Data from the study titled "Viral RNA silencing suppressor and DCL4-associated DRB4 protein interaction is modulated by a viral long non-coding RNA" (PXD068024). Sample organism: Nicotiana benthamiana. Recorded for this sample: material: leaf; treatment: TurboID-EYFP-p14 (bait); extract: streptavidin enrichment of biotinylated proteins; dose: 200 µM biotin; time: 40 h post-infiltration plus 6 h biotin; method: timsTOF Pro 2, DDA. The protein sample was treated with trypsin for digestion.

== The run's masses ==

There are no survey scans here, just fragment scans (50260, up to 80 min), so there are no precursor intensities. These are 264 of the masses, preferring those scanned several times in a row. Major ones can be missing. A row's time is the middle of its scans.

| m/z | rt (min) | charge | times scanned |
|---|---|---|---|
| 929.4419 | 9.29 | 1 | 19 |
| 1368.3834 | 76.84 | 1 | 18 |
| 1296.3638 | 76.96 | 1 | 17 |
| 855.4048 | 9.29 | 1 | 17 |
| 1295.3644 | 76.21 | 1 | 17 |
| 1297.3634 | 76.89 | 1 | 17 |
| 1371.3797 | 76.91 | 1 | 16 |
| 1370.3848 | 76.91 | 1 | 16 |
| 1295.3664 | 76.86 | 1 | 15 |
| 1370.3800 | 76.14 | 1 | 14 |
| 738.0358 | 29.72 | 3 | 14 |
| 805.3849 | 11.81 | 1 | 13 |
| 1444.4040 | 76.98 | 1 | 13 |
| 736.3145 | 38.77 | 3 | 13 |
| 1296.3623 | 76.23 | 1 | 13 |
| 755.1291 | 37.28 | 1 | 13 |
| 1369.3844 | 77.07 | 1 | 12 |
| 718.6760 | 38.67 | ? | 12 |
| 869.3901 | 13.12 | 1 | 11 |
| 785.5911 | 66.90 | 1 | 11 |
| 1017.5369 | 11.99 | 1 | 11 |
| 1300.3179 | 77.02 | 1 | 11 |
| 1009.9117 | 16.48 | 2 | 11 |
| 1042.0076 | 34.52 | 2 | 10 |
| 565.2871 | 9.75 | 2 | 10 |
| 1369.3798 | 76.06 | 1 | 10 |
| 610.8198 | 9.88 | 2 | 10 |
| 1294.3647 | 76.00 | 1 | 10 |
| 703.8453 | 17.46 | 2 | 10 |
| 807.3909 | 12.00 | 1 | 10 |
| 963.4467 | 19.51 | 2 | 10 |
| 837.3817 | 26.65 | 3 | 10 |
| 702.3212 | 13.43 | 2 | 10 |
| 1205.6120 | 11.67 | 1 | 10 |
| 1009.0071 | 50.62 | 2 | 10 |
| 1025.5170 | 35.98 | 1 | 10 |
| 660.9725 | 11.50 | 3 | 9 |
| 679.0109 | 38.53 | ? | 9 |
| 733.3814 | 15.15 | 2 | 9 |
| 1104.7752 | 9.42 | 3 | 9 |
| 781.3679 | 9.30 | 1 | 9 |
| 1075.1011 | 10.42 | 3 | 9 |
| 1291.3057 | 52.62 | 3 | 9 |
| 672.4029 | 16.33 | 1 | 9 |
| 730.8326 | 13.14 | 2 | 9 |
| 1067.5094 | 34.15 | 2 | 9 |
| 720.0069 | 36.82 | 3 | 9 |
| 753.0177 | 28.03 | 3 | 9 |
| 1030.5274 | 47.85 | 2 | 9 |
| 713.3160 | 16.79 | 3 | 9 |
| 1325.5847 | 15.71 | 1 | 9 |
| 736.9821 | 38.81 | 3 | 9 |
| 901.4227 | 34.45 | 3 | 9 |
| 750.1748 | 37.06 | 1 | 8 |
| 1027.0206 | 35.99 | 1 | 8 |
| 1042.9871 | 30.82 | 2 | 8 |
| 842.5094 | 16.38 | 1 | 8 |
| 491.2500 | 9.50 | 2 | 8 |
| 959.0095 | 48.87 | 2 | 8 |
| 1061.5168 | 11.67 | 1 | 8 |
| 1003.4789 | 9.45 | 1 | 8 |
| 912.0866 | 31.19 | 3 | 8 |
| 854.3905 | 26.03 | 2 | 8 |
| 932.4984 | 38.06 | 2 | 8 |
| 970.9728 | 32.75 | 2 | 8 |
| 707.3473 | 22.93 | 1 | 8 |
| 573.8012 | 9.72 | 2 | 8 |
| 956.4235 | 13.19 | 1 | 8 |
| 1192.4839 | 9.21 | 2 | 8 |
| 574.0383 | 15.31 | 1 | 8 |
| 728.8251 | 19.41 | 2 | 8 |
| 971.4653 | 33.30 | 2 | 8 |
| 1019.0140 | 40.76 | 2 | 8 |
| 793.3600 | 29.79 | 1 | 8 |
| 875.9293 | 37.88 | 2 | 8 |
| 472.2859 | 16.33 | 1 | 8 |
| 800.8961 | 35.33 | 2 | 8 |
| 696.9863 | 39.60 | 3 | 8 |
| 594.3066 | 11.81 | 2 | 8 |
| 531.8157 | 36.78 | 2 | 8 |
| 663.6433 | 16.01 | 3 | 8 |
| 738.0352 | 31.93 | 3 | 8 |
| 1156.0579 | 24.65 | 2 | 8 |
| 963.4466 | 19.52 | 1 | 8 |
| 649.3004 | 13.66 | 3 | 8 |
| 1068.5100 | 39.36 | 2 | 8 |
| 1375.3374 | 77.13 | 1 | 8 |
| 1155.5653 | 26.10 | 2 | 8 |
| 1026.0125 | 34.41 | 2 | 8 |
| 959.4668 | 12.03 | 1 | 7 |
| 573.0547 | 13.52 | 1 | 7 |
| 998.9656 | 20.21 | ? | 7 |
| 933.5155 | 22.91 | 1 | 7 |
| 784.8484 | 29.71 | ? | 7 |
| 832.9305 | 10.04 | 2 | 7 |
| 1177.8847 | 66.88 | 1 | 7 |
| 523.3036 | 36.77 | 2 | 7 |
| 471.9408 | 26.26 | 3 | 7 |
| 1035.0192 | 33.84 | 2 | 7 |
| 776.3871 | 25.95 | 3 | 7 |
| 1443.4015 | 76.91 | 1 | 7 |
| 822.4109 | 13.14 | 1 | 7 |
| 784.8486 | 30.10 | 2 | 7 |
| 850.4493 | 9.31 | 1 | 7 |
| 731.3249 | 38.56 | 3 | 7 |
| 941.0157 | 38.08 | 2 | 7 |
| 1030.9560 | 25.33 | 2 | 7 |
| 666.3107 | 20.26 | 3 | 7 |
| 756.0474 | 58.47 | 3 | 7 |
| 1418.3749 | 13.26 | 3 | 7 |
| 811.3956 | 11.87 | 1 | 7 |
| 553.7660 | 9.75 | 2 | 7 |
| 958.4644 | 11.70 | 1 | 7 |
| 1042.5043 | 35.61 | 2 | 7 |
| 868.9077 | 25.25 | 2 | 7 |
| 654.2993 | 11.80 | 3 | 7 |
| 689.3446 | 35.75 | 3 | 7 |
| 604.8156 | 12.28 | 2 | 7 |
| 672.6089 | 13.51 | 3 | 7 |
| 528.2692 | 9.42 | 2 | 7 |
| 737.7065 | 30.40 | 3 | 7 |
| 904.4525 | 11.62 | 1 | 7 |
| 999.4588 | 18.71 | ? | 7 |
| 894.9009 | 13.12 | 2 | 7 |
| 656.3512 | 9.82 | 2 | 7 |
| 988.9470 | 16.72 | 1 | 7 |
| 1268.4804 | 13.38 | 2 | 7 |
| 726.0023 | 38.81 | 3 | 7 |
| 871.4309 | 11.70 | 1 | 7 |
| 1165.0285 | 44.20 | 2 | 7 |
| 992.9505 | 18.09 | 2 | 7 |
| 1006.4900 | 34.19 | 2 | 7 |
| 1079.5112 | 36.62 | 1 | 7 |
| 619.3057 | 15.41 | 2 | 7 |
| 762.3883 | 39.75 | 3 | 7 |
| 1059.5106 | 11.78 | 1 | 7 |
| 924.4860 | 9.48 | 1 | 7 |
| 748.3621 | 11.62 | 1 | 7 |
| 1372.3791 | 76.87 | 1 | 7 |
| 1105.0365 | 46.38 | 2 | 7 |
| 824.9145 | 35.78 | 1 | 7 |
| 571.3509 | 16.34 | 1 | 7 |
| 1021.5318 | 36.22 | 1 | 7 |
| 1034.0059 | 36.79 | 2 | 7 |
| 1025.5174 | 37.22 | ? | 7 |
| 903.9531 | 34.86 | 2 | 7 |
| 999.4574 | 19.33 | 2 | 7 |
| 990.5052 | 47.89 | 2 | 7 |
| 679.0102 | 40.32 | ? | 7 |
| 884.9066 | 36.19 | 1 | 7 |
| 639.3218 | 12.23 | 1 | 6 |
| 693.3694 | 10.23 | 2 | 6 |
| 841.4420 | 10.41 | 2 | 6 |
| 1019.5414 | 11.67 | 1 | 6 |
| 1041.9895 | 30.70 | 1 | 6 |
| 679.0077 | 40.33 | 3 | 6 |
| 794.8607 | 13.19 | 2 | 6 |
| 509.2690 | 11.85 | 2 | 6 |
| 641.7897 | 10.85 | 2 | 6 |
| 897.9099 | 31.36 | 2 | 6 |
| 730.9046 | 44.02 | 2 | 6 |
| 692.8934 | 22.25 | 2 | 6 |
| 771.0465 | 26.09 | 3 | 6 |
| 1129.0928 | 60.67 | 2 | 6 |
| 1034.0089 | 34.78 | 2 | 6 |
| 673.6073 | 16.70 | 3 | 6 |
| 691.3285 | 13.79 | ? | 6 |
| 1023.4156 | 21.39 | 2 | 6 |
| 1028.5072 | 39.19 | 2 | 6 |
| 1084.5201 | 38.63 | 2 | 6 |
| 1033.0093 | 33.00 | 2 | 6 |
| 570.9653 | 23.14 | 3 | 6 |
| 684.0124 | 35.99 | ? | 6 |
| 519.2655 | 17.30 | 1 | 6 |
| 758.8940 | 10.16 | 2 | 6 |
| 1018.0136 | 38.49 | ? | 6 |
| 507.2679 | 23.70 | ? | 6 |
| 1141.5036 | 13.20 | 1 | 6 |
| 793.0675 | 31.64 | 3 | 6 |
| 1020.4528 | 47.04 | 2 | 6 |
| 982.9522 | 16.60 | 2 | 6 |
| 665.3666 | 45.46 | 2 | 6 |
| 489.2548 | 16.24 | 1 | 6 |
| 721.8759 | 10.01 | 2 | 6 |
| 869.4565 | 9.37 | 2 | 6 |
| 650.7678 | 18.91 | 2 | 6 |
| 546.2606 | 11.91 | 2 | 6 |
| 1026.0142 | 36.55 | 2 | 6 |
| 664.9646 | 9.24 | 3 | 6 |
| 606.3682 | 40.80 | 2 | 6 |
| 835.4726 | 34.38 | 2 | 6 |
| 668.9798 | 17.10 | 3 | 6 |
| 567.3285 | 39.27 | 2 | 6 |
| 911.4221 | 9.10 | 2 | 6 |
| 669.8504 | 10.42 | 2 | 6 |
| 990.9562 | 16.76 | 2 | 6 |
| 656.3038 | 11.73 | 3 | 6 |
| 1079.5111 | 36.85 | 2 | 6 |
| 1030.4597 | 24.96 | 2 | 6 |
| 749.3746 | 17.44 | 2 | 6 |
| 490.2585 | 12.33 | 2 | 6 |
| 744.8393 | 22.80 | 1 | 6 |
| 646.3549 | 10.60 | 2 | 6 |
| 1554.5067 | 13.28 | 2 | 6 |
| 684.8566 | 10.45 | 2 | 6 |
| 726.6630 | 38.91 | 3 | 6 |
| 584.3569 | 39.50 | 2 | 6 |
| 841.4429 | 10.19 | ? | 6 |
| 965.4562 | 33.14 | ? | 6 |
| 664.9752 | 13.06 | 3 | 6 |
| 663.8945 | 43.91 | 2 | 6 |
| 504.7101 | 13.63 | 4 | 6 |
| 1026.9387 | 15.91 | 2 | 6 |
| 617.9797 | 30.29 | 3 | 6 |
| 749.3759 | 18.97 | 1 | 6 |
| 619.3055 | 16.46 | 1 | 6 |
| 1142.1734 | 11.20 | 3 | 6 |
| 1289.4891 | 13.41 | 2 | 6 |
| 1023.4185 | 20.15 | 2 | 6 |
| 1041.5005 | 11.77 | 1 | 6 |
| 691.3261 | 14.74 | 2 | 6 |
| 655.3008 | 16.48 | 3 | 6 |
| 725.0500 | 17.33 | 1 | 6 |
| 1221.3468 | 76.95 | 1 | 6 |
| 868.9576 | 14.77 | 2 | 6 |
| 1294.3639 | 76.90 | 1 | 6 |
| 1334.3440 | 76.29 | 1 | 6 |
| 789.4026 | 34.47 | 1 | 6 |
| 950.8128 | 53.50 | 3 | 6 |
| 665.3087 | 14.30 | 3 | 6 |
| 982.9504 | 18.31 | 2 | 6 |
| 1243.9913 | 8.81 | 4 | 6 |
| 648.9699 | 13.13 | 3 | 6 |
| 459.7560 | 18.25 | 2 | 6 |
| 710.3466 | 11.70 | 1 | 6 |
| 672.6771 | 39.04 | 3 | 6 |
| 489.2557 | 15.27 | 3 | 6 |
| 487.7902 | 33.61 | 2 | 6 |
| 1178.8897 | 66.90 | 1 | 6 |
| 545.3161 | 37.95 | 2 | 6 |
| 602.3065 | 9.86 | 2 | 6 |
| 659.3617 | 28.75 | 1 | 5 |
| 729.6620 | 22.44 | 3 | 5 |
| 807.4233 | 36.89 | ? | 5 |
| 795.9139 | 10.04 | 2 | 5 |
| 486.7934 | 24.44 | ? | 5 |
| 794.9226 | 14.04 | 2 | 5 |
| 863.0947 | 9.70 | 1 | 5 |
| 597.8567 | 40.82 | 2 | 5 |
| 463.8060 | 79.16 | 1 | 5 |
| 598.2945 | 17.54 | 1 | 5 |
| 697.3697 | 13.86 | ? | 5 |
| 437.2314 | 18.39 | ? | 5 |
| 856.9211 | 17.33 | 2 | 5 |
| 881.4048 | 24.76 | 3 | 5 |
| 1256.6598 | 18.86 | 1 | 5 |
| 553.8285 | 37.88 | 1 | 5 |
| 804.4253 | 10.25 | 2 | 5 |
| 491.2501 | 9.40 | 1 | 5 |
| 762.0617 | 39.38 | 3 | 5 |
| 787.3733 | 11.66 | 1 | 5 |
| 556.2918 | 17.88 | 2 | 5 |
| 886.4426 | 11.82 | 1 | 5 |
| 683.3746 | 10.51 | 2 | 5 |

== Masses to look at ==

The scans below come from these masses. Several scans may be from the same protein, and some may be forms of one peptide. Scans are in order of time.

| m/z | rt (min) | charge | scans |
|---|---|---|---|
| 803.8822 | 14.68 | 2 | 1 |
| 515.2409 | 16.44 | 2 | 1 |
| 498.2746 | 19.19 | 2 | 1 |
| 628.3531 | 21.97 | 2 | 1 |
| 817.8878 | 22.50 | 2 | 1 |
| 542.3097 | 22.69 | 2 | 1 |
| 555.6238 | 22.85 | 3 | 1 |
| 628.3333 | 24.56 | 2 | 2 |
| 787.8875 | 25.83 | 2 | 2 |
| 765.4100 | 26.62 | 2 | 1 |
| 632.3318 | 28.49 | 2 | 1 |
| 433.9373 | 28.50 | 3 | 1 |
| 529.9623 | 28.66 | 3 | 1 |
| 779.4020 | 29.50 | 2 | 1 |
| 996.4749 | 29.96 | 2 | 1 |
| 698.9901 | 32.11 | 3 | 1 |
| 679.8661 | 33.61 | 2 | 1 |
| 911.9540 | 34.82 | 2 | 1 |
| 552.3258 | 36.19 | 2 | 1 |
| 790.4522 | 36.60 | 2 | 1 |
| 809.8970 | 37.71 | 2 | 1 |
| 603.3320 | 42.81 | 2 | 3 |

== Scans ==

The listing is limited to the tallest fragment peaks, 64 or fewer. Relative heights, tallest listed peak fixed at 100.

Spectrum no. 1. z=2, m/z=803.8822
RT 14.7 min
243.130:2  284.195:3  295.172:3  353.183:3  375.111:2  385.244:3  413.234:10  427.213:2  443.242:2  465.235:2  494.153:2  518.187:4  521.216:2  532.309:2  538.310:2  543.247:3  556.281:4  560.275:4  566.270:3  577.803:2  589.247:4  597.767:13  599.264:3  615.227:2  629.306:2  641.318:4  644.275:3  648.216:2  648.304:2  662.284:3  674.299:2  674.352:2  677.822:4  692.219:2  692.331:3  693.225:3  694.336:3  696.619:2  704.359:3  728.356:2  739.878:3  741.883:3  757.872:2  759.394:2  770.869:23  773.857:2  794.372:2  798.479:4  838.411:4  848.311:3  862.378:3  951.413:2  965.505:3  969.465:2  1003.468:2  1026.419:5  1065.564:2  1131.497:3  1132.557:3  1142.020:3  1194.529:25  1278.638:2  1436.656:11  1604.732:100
Peak labels: y11+ at 1194.529, y11++ at 597.767, y13+ at 1436.656, b4+ at 413.234, y9+ at 1026.419, b8-H2O+ at 838.411, y11-NH3++ at 589.247, y12++ at 662.284, y8-NH3+ at 862.378, b3+ at 284.195, a4+ at 385.244, b7+ at 728.356
Matches:
1) AVLEPAM[Oxidation]QGSDM[Oxidation]IGR (fairly confident, 90%)

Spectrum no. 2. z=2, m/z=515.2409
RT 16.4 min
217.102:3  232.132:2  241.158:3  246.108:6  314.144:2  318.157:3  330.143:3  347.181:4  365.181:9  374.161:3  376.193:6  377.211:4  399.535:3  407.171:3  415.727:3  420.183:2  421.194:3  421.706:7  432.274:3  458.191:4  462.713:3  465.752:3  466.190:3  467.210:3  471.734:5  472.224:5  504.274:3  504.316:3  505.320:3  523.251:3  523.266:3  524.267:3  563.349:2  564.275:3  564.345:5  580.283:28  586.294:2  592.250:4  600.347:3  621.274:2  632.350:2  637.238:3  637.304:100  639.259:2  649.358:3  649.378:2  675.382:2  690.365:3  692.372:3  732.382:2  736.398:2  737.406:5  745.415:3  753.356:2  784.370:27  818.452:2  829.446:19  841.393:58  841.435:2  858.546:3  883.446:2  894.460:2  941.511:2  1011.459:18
Peak labels: y7+ at 637.304, y9+ at 841.393, y6+ at 580.283, y8+ at 784.370, y4+ at 376.193, b3+ at 246.108, y5+ at 523.266
Matches:
1) STGFGGFGSGR (confident, 99%)

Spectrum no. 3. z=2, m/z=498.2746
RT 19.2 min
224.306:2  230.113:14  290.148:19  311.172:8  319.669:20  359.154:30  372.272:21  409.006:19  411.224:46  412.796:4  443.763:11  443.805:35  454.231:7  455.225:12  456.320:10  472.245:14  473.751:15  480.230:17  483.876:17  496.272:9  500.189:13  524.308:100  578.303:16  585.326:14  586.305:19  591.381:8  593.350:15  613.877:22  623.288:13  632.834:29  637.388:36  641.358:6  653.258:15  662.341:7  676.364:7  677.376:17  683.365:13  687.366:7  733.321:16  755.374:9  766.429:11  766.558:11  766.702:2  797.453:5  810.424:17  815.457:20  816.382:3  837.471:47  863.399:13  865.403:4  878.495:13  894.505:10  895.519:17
Peak labels: y4+ at 524.308, y7+ at 837.471, y3+ at 411.224, y5+ at 637.388, b4+ at 359.154, b6+ at 585.326, b3+ at 230.113, b5+ at 472.245, y6+ at 766.429, ILTK internal at 456.320, y8+ at 894.505, b5-H2O+ at 454.231, b8-NH3+ at 797.453
Matches:
1) TGAEILTKY (confident, 99%)

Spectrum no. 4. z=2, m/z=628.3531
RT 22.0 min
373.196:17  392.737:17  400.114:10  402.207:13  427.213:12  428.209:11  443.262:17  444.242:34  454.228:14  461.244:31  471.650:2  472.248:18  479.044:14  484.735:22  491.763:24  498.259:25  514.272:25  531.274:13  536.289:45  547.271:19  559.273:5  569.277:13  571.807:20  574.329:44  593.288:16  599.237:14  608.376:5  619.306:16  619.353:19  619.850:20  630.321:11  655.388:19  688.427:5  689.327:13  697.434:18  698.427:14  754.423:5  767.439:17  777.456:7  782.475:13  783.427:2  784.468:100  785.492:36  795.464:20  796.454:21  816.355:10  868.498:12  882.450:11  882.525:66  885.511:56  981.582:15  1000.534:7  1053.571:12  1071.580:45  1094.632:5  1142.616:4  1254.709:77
Peak labels: y7+ at 784.468, y8+ at 885.511, y10++ at 536.289, y10+ at 1071.580, y5+ at 574.329, a5+ at 444.242, y4+ at 461.244, y9-H2O++ at 491.763, y11++ at 571.807, parent-NH3++ at 619.850, b8+ at 795.464, parent-H2O++ at 619.353, b5+ at 472.248, y8++ at 443.262, y7-NH3+ at 767.439, y7++ at 392.737, b5-H2O+ at 454.228, y8-NH3+ at 868.498, y10-H2O+ at 1053.571, b8-H2O+ at 777.456, y9+ at 1000.534, y11+ at 1142.616
Matches:
1) LAADTPLLTGQR (confident, 99%)

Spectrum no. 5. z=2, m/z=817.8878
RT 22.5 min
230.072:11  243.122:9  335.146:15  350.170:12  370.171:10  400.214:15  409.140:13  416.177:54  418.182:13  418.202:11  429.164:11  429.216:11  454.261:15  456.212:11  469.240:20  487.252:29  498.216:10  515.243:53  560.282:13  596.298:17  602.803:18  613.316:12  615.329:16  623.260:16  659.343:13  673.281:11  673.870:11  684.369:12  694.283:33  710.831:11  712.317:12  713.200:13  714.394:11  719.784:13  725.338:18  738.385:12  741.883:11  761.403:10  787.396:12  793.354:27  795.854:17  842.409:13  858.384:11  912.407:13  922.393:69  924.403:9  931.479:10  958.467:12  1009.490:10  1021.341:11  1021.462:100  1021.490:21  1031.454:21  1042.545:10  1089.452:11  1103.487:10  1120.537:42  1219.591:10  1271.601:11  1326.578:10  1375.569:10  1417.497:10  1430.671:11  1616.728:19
Peak labels: y9+ at 1021.462, y8+ at 922.393, b4+ at 416.177, b5+ at 515.243, y10+ at 1120.537, y6+ at 694.283, a5+ at 487.252, y7+ at 793.354, b6-H2O+ at 596.298, b8+ at 842.409, y13-H2O+ at 1430.671, y4+ at 418.202, y10-NH3+ at 1103.487, y11+ at 1219.591, b5-NH3+ at 498.216
Matches:
1) SVNDVVVEVM[Oxidation]EGDAR (confident, 99%)

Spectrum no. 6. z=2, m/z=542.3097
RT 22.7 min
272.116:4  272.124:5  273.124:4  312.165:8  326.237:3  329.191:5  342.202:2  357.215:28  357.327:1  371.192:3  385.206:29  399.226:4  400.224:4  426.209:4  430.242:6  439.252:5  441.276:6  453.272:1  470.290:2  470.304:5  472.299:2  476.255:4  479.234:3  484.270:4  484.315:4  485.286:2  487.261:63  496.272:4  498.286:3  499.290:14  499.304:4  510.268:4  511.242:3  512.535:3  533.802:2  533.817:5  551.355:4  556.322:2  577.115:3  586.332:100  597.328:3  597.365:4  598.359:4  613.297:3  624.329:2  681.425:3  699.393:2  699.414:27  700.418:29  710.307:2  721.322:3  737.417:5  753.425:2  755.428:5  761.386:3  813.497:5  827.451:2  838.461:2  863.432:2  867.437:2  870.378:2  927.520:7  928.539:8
Peak labels: y6+ at 586.332, y5+ at 487.261, b4+ at 385.206, a4+ at 357.215, y7+ at 699.414, y3-NH3+ at 312.165, y9+ at 927.520, y4+ at 430.242, b8+ at 755.428, b8-H2O+ at 737.417, y3+ at 329.191, b3+ at 272.124, b6+ at 597.365, b5+ at 498.286, parent-NH3++ at 533.802, DII internal at 342.202
Matches:
1) GVDIIVGTPGR (confident, 99%)

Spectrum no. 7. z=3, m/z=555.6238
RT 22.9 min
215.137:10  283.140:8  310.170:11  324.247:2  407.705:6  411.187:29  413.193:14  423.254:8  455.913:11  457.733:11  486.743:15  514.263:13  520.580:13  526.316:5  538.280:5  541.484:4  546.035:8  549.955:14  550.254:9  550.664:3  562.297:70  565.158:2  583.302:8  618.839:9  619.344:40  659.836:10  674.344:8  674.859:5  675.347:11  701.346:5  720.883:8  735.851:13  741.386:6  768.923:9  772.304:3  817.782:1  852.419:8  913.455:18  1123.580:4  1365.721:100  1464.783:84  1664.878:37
Peak labels: y11+ at 1365.721, y12+ at 1464.783, y9++ at 562.297, b4-H2O+ at 411.187, y7+ at 913.455, parent-NH3+++ at 549.955, y5+ at 675.347, y2+ at 310.170, LT internal at 215.137, y10++ at 618.839, y3+ at 423.254, y11-H2O++ at 674.344, y4+ at 538.280, y11-NH3++ at 674.859, y9+ at 1123.580
Matches:
1) EAVELPLTHHDLYK (confident, 99%)

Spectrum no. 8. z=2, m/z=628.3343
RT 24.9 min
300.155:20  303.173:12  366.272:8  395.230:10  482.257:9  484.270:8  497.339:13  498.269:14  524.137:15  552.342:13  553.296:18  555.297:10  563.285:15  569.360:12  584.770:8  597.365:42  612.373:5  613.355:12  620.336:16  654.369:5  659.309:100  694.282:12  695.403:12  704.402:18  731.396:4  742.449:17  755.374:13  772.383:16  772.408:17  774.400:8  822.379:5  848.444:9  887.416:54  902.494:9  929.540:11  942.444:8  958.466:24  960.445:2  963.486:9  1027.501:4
Peak labels: y6+ at 659.309, y8+ at 887.416, b6+ at 597.365, y9+ at 958.466, LAD internal at 300.155, y7+ at 772.383, y7-NH3+ at 755.374, a6+ at 569.360, y2+ at 303.173, b5+ at 484.270
Matches:
1) ALLADLSGPDQR (fairly confident, 90%)

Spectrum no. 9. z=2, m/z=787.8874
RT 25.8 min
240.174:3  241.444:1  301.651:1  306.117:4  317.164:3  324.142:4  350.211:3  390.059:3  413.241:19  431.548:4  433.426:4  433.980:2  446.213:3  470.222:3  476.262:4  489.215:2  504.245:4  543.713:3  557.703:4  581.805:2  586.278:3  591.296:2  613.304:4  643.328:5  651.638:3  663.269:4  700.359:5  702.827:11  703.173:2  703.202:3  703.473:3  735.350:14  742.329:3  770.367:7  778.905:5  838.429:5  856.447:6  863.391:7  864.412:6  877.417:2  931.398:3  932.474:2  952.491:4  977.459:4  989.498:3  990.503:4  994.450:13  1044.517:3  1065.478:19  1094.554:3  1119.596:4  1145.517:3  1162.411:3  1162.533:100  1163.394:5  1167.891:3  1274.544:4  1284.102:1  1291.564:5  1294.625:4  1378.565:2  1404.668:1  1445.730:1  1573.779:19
Against scan 1, the neutral mass is about 31.99 Da lighter. Shared peaks include scan 1's b4+. Shifted by that mass: that scan's y9+ to 994.450, y11+ to 1162.533, y13+ to 1404.668.
Peak labels: y11+ at 1162.533, y10+ at 1065.478, b4+ at 413.241, y7+ at 735.350, y9+ at 994.450, y13++ at 702.827, y8+ at 863.391, y12+ at 1291.564, y4+ at 476.262, y12-NH3+ at 1274.544, y11-NH3+ at 1145.517, y9-NH3++ at 489.215, y5+ at 591.296, y13+ at 1404.668
Matches:
1) AVLEPAMQGSDMIGR (confident, 99%)

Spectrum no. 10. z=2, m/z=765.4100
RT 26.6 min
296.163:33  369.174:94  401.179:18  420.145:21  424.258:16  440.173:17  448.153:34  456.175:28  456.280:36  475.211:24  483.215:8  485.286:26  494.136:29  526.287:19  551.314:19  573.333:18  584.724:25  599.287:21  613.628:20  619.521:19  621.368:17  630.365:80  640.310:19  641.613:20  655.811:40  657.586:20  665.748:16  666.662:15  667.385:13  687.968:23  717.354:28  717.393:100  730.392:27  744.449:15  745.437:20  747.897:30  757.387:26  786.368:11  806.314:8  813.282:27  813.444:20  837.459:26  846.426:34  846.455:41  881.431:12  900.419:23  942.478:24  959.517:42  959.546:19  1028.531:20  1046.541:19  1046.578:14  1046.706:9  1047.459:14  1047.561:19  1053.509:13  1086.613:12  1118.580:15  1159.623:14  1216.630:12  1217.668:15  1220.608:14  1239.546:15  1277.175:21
Peak labels: y7+ at 717.393, y6+ at 630.365, y9+ at 959.517, y8+ at 846.426, b3-H2O+ at 296.163, y9-NH3+ at 942.478, b8+ at 813.444, b11+ at 1028.531, y10+ at 1046.541, y5+ at 573.333, y11+ at 1159.623, y12+ at 1216.630
Matches:
1) ALEGLSLESGANLQK (confident, 99%)

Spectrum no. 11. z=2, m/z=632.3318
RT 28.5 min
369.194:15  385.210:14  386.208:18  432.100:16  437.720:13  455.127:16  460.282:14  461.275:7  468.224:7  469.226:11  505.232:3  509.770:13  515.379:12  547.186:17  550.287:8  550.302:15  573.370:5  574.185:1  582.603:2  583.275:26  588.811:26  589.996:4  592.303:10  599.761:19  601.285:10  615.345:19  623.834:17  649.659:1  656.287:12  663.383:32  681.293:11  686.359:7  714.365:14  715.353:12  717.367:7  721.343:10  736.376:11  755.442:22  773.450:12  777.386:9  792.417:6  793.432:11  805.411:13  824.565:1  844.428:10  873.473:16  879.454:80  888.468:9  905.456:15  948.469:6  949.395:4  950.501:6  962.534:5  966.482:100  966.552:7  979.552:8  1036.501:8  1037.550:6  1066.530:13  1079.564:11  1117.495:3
Peak labels: y8+ at 966.482, y7+ at 879.454, y5+ at 663.383, b6-H2O+ at 583.275, y10++ at 588.811, y3-NH3+ at 386.208, y4+ at 550.302, b7+ at 714.365, b4+ at 385.210, y9+ at 1079.564, b6+ at 601.285, y6+ at 792.417, y8-H2O+ at 948.469
Matches:
1) SPLSSEIFVER (confident, 99%)

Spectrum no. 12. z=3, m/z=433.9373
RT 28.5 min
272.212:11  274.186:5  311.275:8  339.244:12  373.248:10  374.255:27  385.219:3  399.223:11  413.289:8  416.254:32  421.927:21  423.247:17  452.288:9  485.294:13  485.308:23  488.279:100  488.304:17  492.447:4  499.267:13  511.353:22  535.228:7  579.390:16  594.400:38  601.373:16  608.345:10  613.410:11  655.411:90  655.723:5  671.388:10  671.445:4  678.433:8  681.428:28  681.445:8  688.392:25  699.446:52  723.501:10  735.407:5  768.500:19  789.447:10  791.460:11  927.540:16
Peak labels: y4+ at 488.279, b7+ at 699.446, b6-H2O+ at 594.400, b7-H2O+ at 681.428, y6+ at 688.392, b5+ at 511.353, y5+ at 601.373, b9+ at 927.540, y3+ at 373.248, y7+ at 789.447, y2+ at 274.186, a7+ at 671.445
Matches:
1) KLLGVTSLDVVR (confident, 99%)

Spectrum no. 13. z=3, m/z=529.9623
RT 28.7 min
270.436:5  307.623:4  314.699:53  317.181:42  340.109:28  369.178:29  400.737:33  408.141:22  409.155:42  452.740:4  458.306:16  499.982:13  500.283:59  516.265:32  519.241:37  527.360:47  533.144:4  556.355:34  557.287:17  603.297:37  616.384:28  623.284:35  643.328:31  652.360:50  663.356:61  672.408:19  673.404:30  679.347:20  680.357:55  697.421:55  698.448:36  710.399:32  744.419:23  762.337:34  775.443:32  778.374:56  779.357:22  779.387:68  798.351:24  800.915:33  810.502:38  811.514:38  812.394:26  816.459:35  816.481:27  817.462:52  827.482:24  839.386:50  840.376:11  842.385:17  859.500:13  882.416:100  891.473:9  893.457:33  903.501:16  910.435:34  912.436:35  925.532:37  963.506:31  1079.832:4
Peak labels: y5+ at 663.356, y4+ at 500.283, y6+ at 778.374, b7+ at 697.421, b8+ at 810.502, b9+ at 925.532, y7+ at 891.473
Matches:
1) LKDVVAAIDYEVPR (fairly confident, 90%)

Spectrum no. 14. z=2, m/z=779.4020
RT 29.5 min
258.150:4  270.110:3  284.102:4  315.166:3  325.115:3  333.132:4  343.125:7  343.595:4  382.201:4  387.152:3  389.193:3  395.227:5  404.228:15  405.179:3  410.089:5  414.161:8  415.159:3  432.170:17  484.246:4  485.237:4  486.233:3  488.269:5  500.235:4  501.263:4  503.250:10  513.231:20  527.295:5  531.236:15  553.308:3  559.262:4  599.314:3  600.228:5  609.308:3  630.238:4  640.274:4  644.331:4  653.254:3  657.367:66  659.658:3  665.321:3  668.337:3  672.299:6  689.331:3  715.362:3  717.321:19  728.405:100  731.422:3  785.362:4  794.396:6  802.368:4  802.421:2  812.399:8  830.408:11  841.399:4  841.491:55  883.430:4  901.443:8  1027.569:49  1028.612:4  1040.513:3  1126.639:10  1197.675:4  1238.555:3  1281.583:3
Peak labels: y8+ at 728.405, y7+ at 657.367, y9+ at 841.491, y10+ at 1027.569, b6-H2O+ at 513.231, b7+ at 717.321, b5+ at 432.170, y4+ at 404.228, b6+ at 531.236, b8+ at 830.408, a6+ at 503.250, y11+ at 1126.639, b9+ at 901.443, b8-H2O+ at 812.399, b5-H2O+ at 414.161, b4-H2O+ at 343.125, y12+ at 1197.675, b9-H2O+ at 883.430, a7+ at 689.331, EAVW internal at 486.233
Matches:
1) SGSEAVWLAPGVTAGR (fairly confident, 90%)

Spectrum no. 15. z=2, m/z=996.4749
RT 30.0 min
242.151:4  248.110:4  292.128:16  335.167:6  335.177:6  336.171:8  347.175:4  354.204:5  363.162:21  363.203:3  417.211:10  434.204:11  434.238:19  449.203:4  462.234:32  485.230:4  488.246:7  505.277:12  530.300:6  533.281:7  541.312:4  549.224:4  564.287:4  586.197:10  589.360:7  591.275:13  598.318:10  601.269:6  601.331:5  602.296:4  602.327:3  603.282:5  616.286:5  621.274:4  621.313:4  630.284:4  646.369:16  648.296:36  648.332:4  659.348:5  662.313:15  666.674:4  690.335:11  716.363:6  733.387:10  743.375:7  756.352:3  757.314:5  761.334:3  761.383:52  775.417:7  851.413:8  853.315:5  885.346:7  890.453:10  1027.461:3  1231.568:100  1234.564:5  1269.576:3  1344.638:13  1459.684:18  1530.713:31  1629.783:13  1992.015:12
Peak labels: y11+ at 1231.568, b8+ at 761.383, b7+ at 648.296, b5+ at 462.234, y14+ at 1530.713, b4+ at 363.162, a5+ at 434.238, y13+ at 1459.684, y6+ at 646.369, b3+ at 292.128, y15+ at 1629.783, y12+ at 1344.638, a8+ at 733.387, PEDDE internal at 586.197, y8+ at 890.453, y5+ at 589.360, b8-H2O+ at 743.375, y7+ at 775.417, y11++ at 616.286, AVA internal at 242.151, b7-H2O+ at 630.284
Matches:
1) AGYAVADLPEDDEGLEISK (confident, 99%)

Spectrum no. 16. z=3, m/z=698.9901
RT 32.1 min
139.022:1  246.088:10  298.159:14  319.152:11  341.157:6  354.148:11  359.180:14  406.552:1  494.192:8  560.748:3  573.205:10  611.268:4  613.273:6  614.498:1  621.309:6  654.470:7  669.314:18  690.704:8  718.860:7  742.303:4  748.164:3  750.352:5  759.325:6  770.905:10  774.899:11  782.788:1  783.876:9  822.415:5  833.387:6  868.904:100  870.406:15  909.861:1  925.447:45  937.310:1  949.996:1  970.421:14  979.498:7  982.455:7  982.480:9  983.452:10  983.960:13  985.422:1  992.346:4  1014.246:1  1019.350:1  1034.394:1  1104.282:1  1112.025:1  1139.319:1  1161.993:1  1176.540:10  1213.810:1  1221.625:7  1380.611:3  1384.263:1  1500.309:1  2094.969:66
Peak labels: b15++ at 868.904, parent+ at 2094.969, y16++ at 925.447, b3+ at 359.180, b9-NH3+ at 970.421, b2+ at 246.088, y8+ at 979.498, y17++ at 982.455, y10+ at 1221.625, b7+ at 759.325, b7-NH3+ at 742.303
Matches:
1) MNLGDEVDLEDYVSRPDK (fairly confident, 90%)

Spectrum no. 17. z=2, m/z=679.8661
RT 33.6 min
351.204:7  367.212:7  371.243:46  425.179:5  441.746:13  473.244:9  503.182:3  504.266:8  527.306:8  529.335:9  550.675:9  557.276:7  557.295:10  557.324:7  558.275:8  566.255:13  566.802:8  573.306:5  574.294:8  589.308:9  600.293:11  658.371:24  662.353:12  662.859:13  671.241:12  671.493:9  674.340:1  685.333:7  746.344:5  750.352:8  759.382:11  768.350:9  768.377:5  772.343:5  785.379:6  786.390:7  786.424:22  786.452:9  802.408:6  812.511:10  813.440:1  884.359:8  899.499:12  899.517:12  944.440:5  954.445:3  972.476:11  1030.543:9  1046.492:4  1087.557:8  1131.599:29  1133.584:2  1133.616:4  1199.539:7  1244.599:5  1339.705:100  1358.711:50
Peak labels: y3+ at 371.243, y9+ at 1131.599, y5+ at 658.371, y6+ at 786.424, y7-NH3++ at 441.746, y7+ at 899.517, y9-H2O++ at 557.295, y8+ at 1030.543, y4+ at 557.324, b7+ at 802.408, b7-NH3+ at 785.379, b5+ at 573.306
Matches:
1) QVTMLQTWPVR (confident, 99%)

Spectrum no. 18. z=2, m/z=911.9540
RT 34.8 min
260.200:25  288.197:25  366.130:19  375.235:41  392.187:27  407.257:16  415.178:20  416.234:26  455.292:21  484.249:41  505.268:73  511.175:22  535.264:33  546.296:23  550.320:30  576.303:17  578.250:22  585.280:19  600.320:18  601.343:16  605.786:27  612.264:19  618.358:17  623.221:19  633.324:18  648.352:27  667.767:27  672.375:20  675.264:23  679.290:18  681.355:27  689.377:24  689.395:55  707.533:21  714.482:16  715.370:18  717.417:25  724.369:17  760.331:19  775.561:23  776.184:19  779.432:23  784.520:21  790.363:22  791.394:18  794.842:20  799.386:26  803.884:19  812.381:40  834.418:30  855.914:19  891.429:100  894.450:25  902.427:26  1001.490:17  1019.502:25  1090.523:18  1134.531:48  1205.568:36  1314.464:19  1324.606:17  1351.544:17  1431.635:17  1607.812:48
Peak labels: y8+ at 891.429, b4+ at 505.268, b6+ at 689.395, y10+ at 1134.531, y3+ at 375.235, y11+ at 1205.568, y4+ at 535.264, y7+ at 834.418, y5+ at 648.352, y9+ at 1019.502, y14-NH3++ at 790.363, y9-H2O+ at 1001.490, b13-NH3+ at 1431.635, b5+ at 618.358
Matches:
1) LIYDLADQGGELC[Carbamidomethyl]SLR (confident, 99%)

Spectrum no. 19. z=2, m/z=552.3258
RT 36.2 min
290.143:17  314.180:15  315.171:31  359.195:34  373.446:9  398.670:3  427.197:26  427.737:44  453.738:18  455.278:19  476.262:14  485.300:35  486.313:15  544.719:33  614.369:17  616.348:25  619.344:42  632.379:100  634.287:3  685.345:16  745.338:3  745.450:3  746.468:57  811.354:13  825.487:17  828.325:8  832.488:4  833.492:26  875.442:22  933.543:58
Peak labels: y5+ at 632.379, y8+ at 933.543, b6+ at 619.344, y4+ at 485.300, b4+ at 359.195, y7+ at 832.488, y6+ at 745.450
Matches:
1) GITSLFPIQK (confident, 99%)

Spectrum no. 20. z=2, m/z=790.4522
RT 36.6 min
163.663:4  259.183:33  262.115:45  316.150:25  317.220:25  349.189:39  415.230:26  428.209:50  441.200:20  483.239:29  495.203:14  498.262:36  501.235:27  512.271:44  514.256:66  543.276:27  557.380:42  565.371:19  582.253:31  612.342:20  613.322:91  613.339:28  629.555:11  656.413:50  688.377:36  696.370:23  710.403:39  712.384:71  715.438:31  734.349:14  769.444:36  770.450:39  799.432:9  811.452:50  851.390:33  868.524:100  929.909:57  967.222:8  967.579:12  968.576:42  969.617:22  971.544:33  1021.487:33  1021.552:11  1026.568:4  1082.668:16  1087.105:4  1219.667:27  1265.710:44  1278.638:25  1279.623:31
Peak labels: y8+ at 868.524, b6+ at 613.322, b7+ at 712.384, b5+ at 514.256, b8+ at 811.452, PVSEV internal at 512.271, y12-NH3+ at 1265.710, y7+ at 769.444, VSE internal at 316.150, y9+ at 967.579
Matches:
1) TPVSEVVVPDPSLLK (fairly confident, 90%)

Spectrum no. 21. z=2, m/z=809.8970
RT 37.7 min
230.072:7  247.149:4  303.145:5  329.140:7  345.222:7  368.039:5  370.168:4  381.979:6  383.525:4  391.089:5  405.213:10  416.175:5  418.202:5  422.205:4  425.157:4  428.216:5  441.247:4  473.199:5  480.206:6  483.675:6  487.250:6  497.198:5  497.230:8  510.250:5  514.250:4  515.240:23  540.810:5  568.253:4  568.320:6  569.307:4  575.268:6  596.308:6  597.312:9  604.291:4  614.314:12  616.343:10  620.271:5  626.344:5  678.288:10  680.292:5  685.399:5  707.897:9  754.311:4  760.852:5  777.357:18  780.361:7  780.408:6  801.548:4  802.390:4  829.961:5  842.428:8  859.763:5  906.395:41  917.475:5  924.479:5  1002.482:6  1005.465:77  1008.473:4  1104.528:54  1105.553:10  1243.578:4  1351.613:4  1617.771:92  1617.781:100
Against scan 5, this peptide measures about 15.98 Da lighter. Recurring here: scan 5's b4+, b5+, b8+ and y4+. Moved by the same mass: that scan's y6+ to 678.288, y7+ to 777.357, y8+ to 906.395, y9+ to 1005.465.
Peak labels: y9+ at 1005.465, y10+ at 1104.528, y8+ at 906.395, b5+ at 515.240, y7+ at 777.357, b6+ at 614.314, y6+ at 678.288, b5-H2O+ at 497.230, b8+ at 842.428, b6-H2O+ at 596.308, a5+ at 487.250, b4+ at 416.175, b9-NH3+ at 924.479, VNDV internal at 428.216, y4+ at 418.202
Matches:
1) SVNDVVVEVMEGDAR (confident, 99%)

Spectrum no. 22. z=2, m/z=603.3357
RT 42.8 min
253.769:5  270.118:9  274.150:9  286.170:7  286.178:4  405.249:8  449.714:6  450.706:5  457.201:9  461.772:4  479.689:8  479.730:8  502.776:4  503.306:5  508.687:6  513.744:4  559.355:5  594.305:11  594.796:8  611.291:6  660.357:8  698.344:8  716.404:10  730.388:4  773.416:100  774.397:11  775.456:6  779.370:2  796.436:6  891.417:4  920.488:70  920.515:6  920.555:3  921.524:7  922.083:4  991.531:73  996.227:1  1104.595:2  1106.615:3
Peak labels: y7+ at 773.416, y9+ at 991.531, y8+ at 920.488, y6+ at 716.404, b3+ at 286.178, y10+ at 1104.595
Matches:
1) TLAFGIPIMDK (confident, 98%)

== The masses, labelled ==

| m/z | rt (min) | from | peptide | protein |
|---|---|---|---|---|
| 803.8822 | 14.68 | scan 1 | AVLEPAM[Oxidation]QGSDM[Oxidation]IGR | DEAD-box ATP-dependent RNA helicase 53-like (A0A1U7W9U7) |
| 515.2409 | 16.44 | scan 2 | STGFGGFGSGR | DEAD-box ATP-dependent RNA helicase 53-like (A0A1U7W9U7) |
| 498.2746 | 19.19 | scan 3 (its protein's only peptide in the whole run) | TGAEILTKY | Methionine aminopeptidase (A0A1U7YC67) (rests on one peptide) |
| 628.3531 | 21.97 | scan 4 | LAADTPLLTGQR | V-type proton ATPase catalytic subunit A (A0A1U7W155) |
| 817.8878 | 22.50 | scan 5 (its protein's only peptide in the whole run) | SVNDVVVEVM[Oxidation]EGDAR | Universal stress protein A-like protein (A0A1U7Y7A6) (rests on one peptide) |
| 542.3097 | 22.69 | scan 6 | GVDIIVGTPGR | DEAD-box ATP-dependent RNA helicase 53-like (A0A1U7W9U7) |
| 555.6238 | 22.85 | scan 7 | EAVELPLTHHDLYK | 26S proteasome regulatory subunit 6B homolog (A0A1U7WYC7) |
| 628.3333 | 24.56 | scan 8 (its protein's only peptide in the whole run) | ALLADLSGPDQR | Sucrose transport protein SUC3 isoform X1 (A0A1U7V3G4) (rests on one peptide) |
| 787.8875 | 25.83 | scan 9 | AVLEPAMQGSDMIGR | DEAD-box ATP-dependent RNA helicase 53-like (A0A1U7W9U7) |
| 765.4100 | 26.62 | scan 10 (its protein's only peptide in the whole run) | ALEGLSLESGANLQK | ubiquitinyl hydrolase 1 (A0A1U7Y9U4) (rests on one peptide) |
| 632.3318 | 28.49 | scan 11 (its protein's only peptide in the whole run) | SPLSSEIFVER | Dentin sialophosphoprotein (A0A1U7X9S0) (rests on one peptide) |
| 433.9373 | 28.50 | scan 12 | KLLGVTSLDVVR | malate dehydrogenase (A0A1U7WX30) |
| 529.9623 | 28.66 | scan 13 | LKDVVAAIDYEVPR | Histidine--tRNA ligase, cytoplasmic (A0A1U7X183) |
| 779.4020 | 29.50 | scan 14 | SGSEAVWLAPGVTAGR | Polyadenylate-binding protein-interacting protein 6-like (A0A1U7YXA4) |
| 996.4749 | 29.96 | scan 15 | AGYAVADLPEDDEGLEISK | DEAD-box ATP-dependent RNA helicase 53-like (A0A1U7W9U7) |
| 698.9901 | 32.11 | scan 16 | MNLGDEVDLEDYVSRPDK | 26S proteasome regulatory subunit 6B homolog (A0A1U7WYC7) |
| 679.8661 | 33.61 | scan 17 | QVTMLQTWPVR | V-type proton ATPase catalytic subunit A (A0A1U7W155) |
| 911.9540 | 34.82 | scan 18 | LIYDLADQGGELC[Carbamidomethyl]SLR | Histidine--tRNA ligase, cytoplasmic (A0A1U7X183) |
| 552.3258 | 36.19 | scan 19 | GITSLFPIQK | a variant or close relative of DEAD-box ATP-dependent RNA helicase 53-like (A0A1U7W9U7) |
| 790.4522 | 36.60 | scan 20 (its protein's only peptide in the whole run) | TPVSEVVVPDPSLLK | CBS domain-containing protein CBSX6 (A0A1U7XR85) (rests on one peptide) |
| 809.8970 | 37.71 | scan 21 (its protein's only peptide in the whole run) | SVNDVVVEVMEGDAR | Universal stress protein A-like protein (A0A1U7Y7A6) (rests on one peptide) |
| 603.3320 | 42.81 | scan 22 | TLAFGIPIMDK | DEAD-box ATP-dependent RNA helicase 53-like (A0A1U7W9U7) |

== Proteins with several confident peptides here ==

- Scans 1, 2, 6, 9, 15, 19 and 22: 6 peptides of DEAD-box ATP-dependent RNA helicase 53-like (LOC104221626, A0A1U7W9U7, Nicotiana sylvestris) or of its close relatives.
- Scans 4 and 17: 2 peptides of V-type proton ATPase catalytic subunit A (LOC104219046, A0A1U7W155, Nicotiana sylvestris). These scans cover residues 204-214 and 223-234 of its 623 residues.
- Scans 7 and 16: 2 peptides of 26S proteasome regulatory subunit 6B homolog (LOC104228828, A0A1U7WYC7, Nicotiana sylvestris). These scans cover residues 175-188 and 348-365 of its 414 residues.
- Scans 13 and 18: 2 peptides of Histidine--tRNA ligase, cytoplasmic (LOC104232028, A0A1U7X183, Nicotiana sylvestris). These scans cover residues 481-496 and 832-845 of its 858 residues.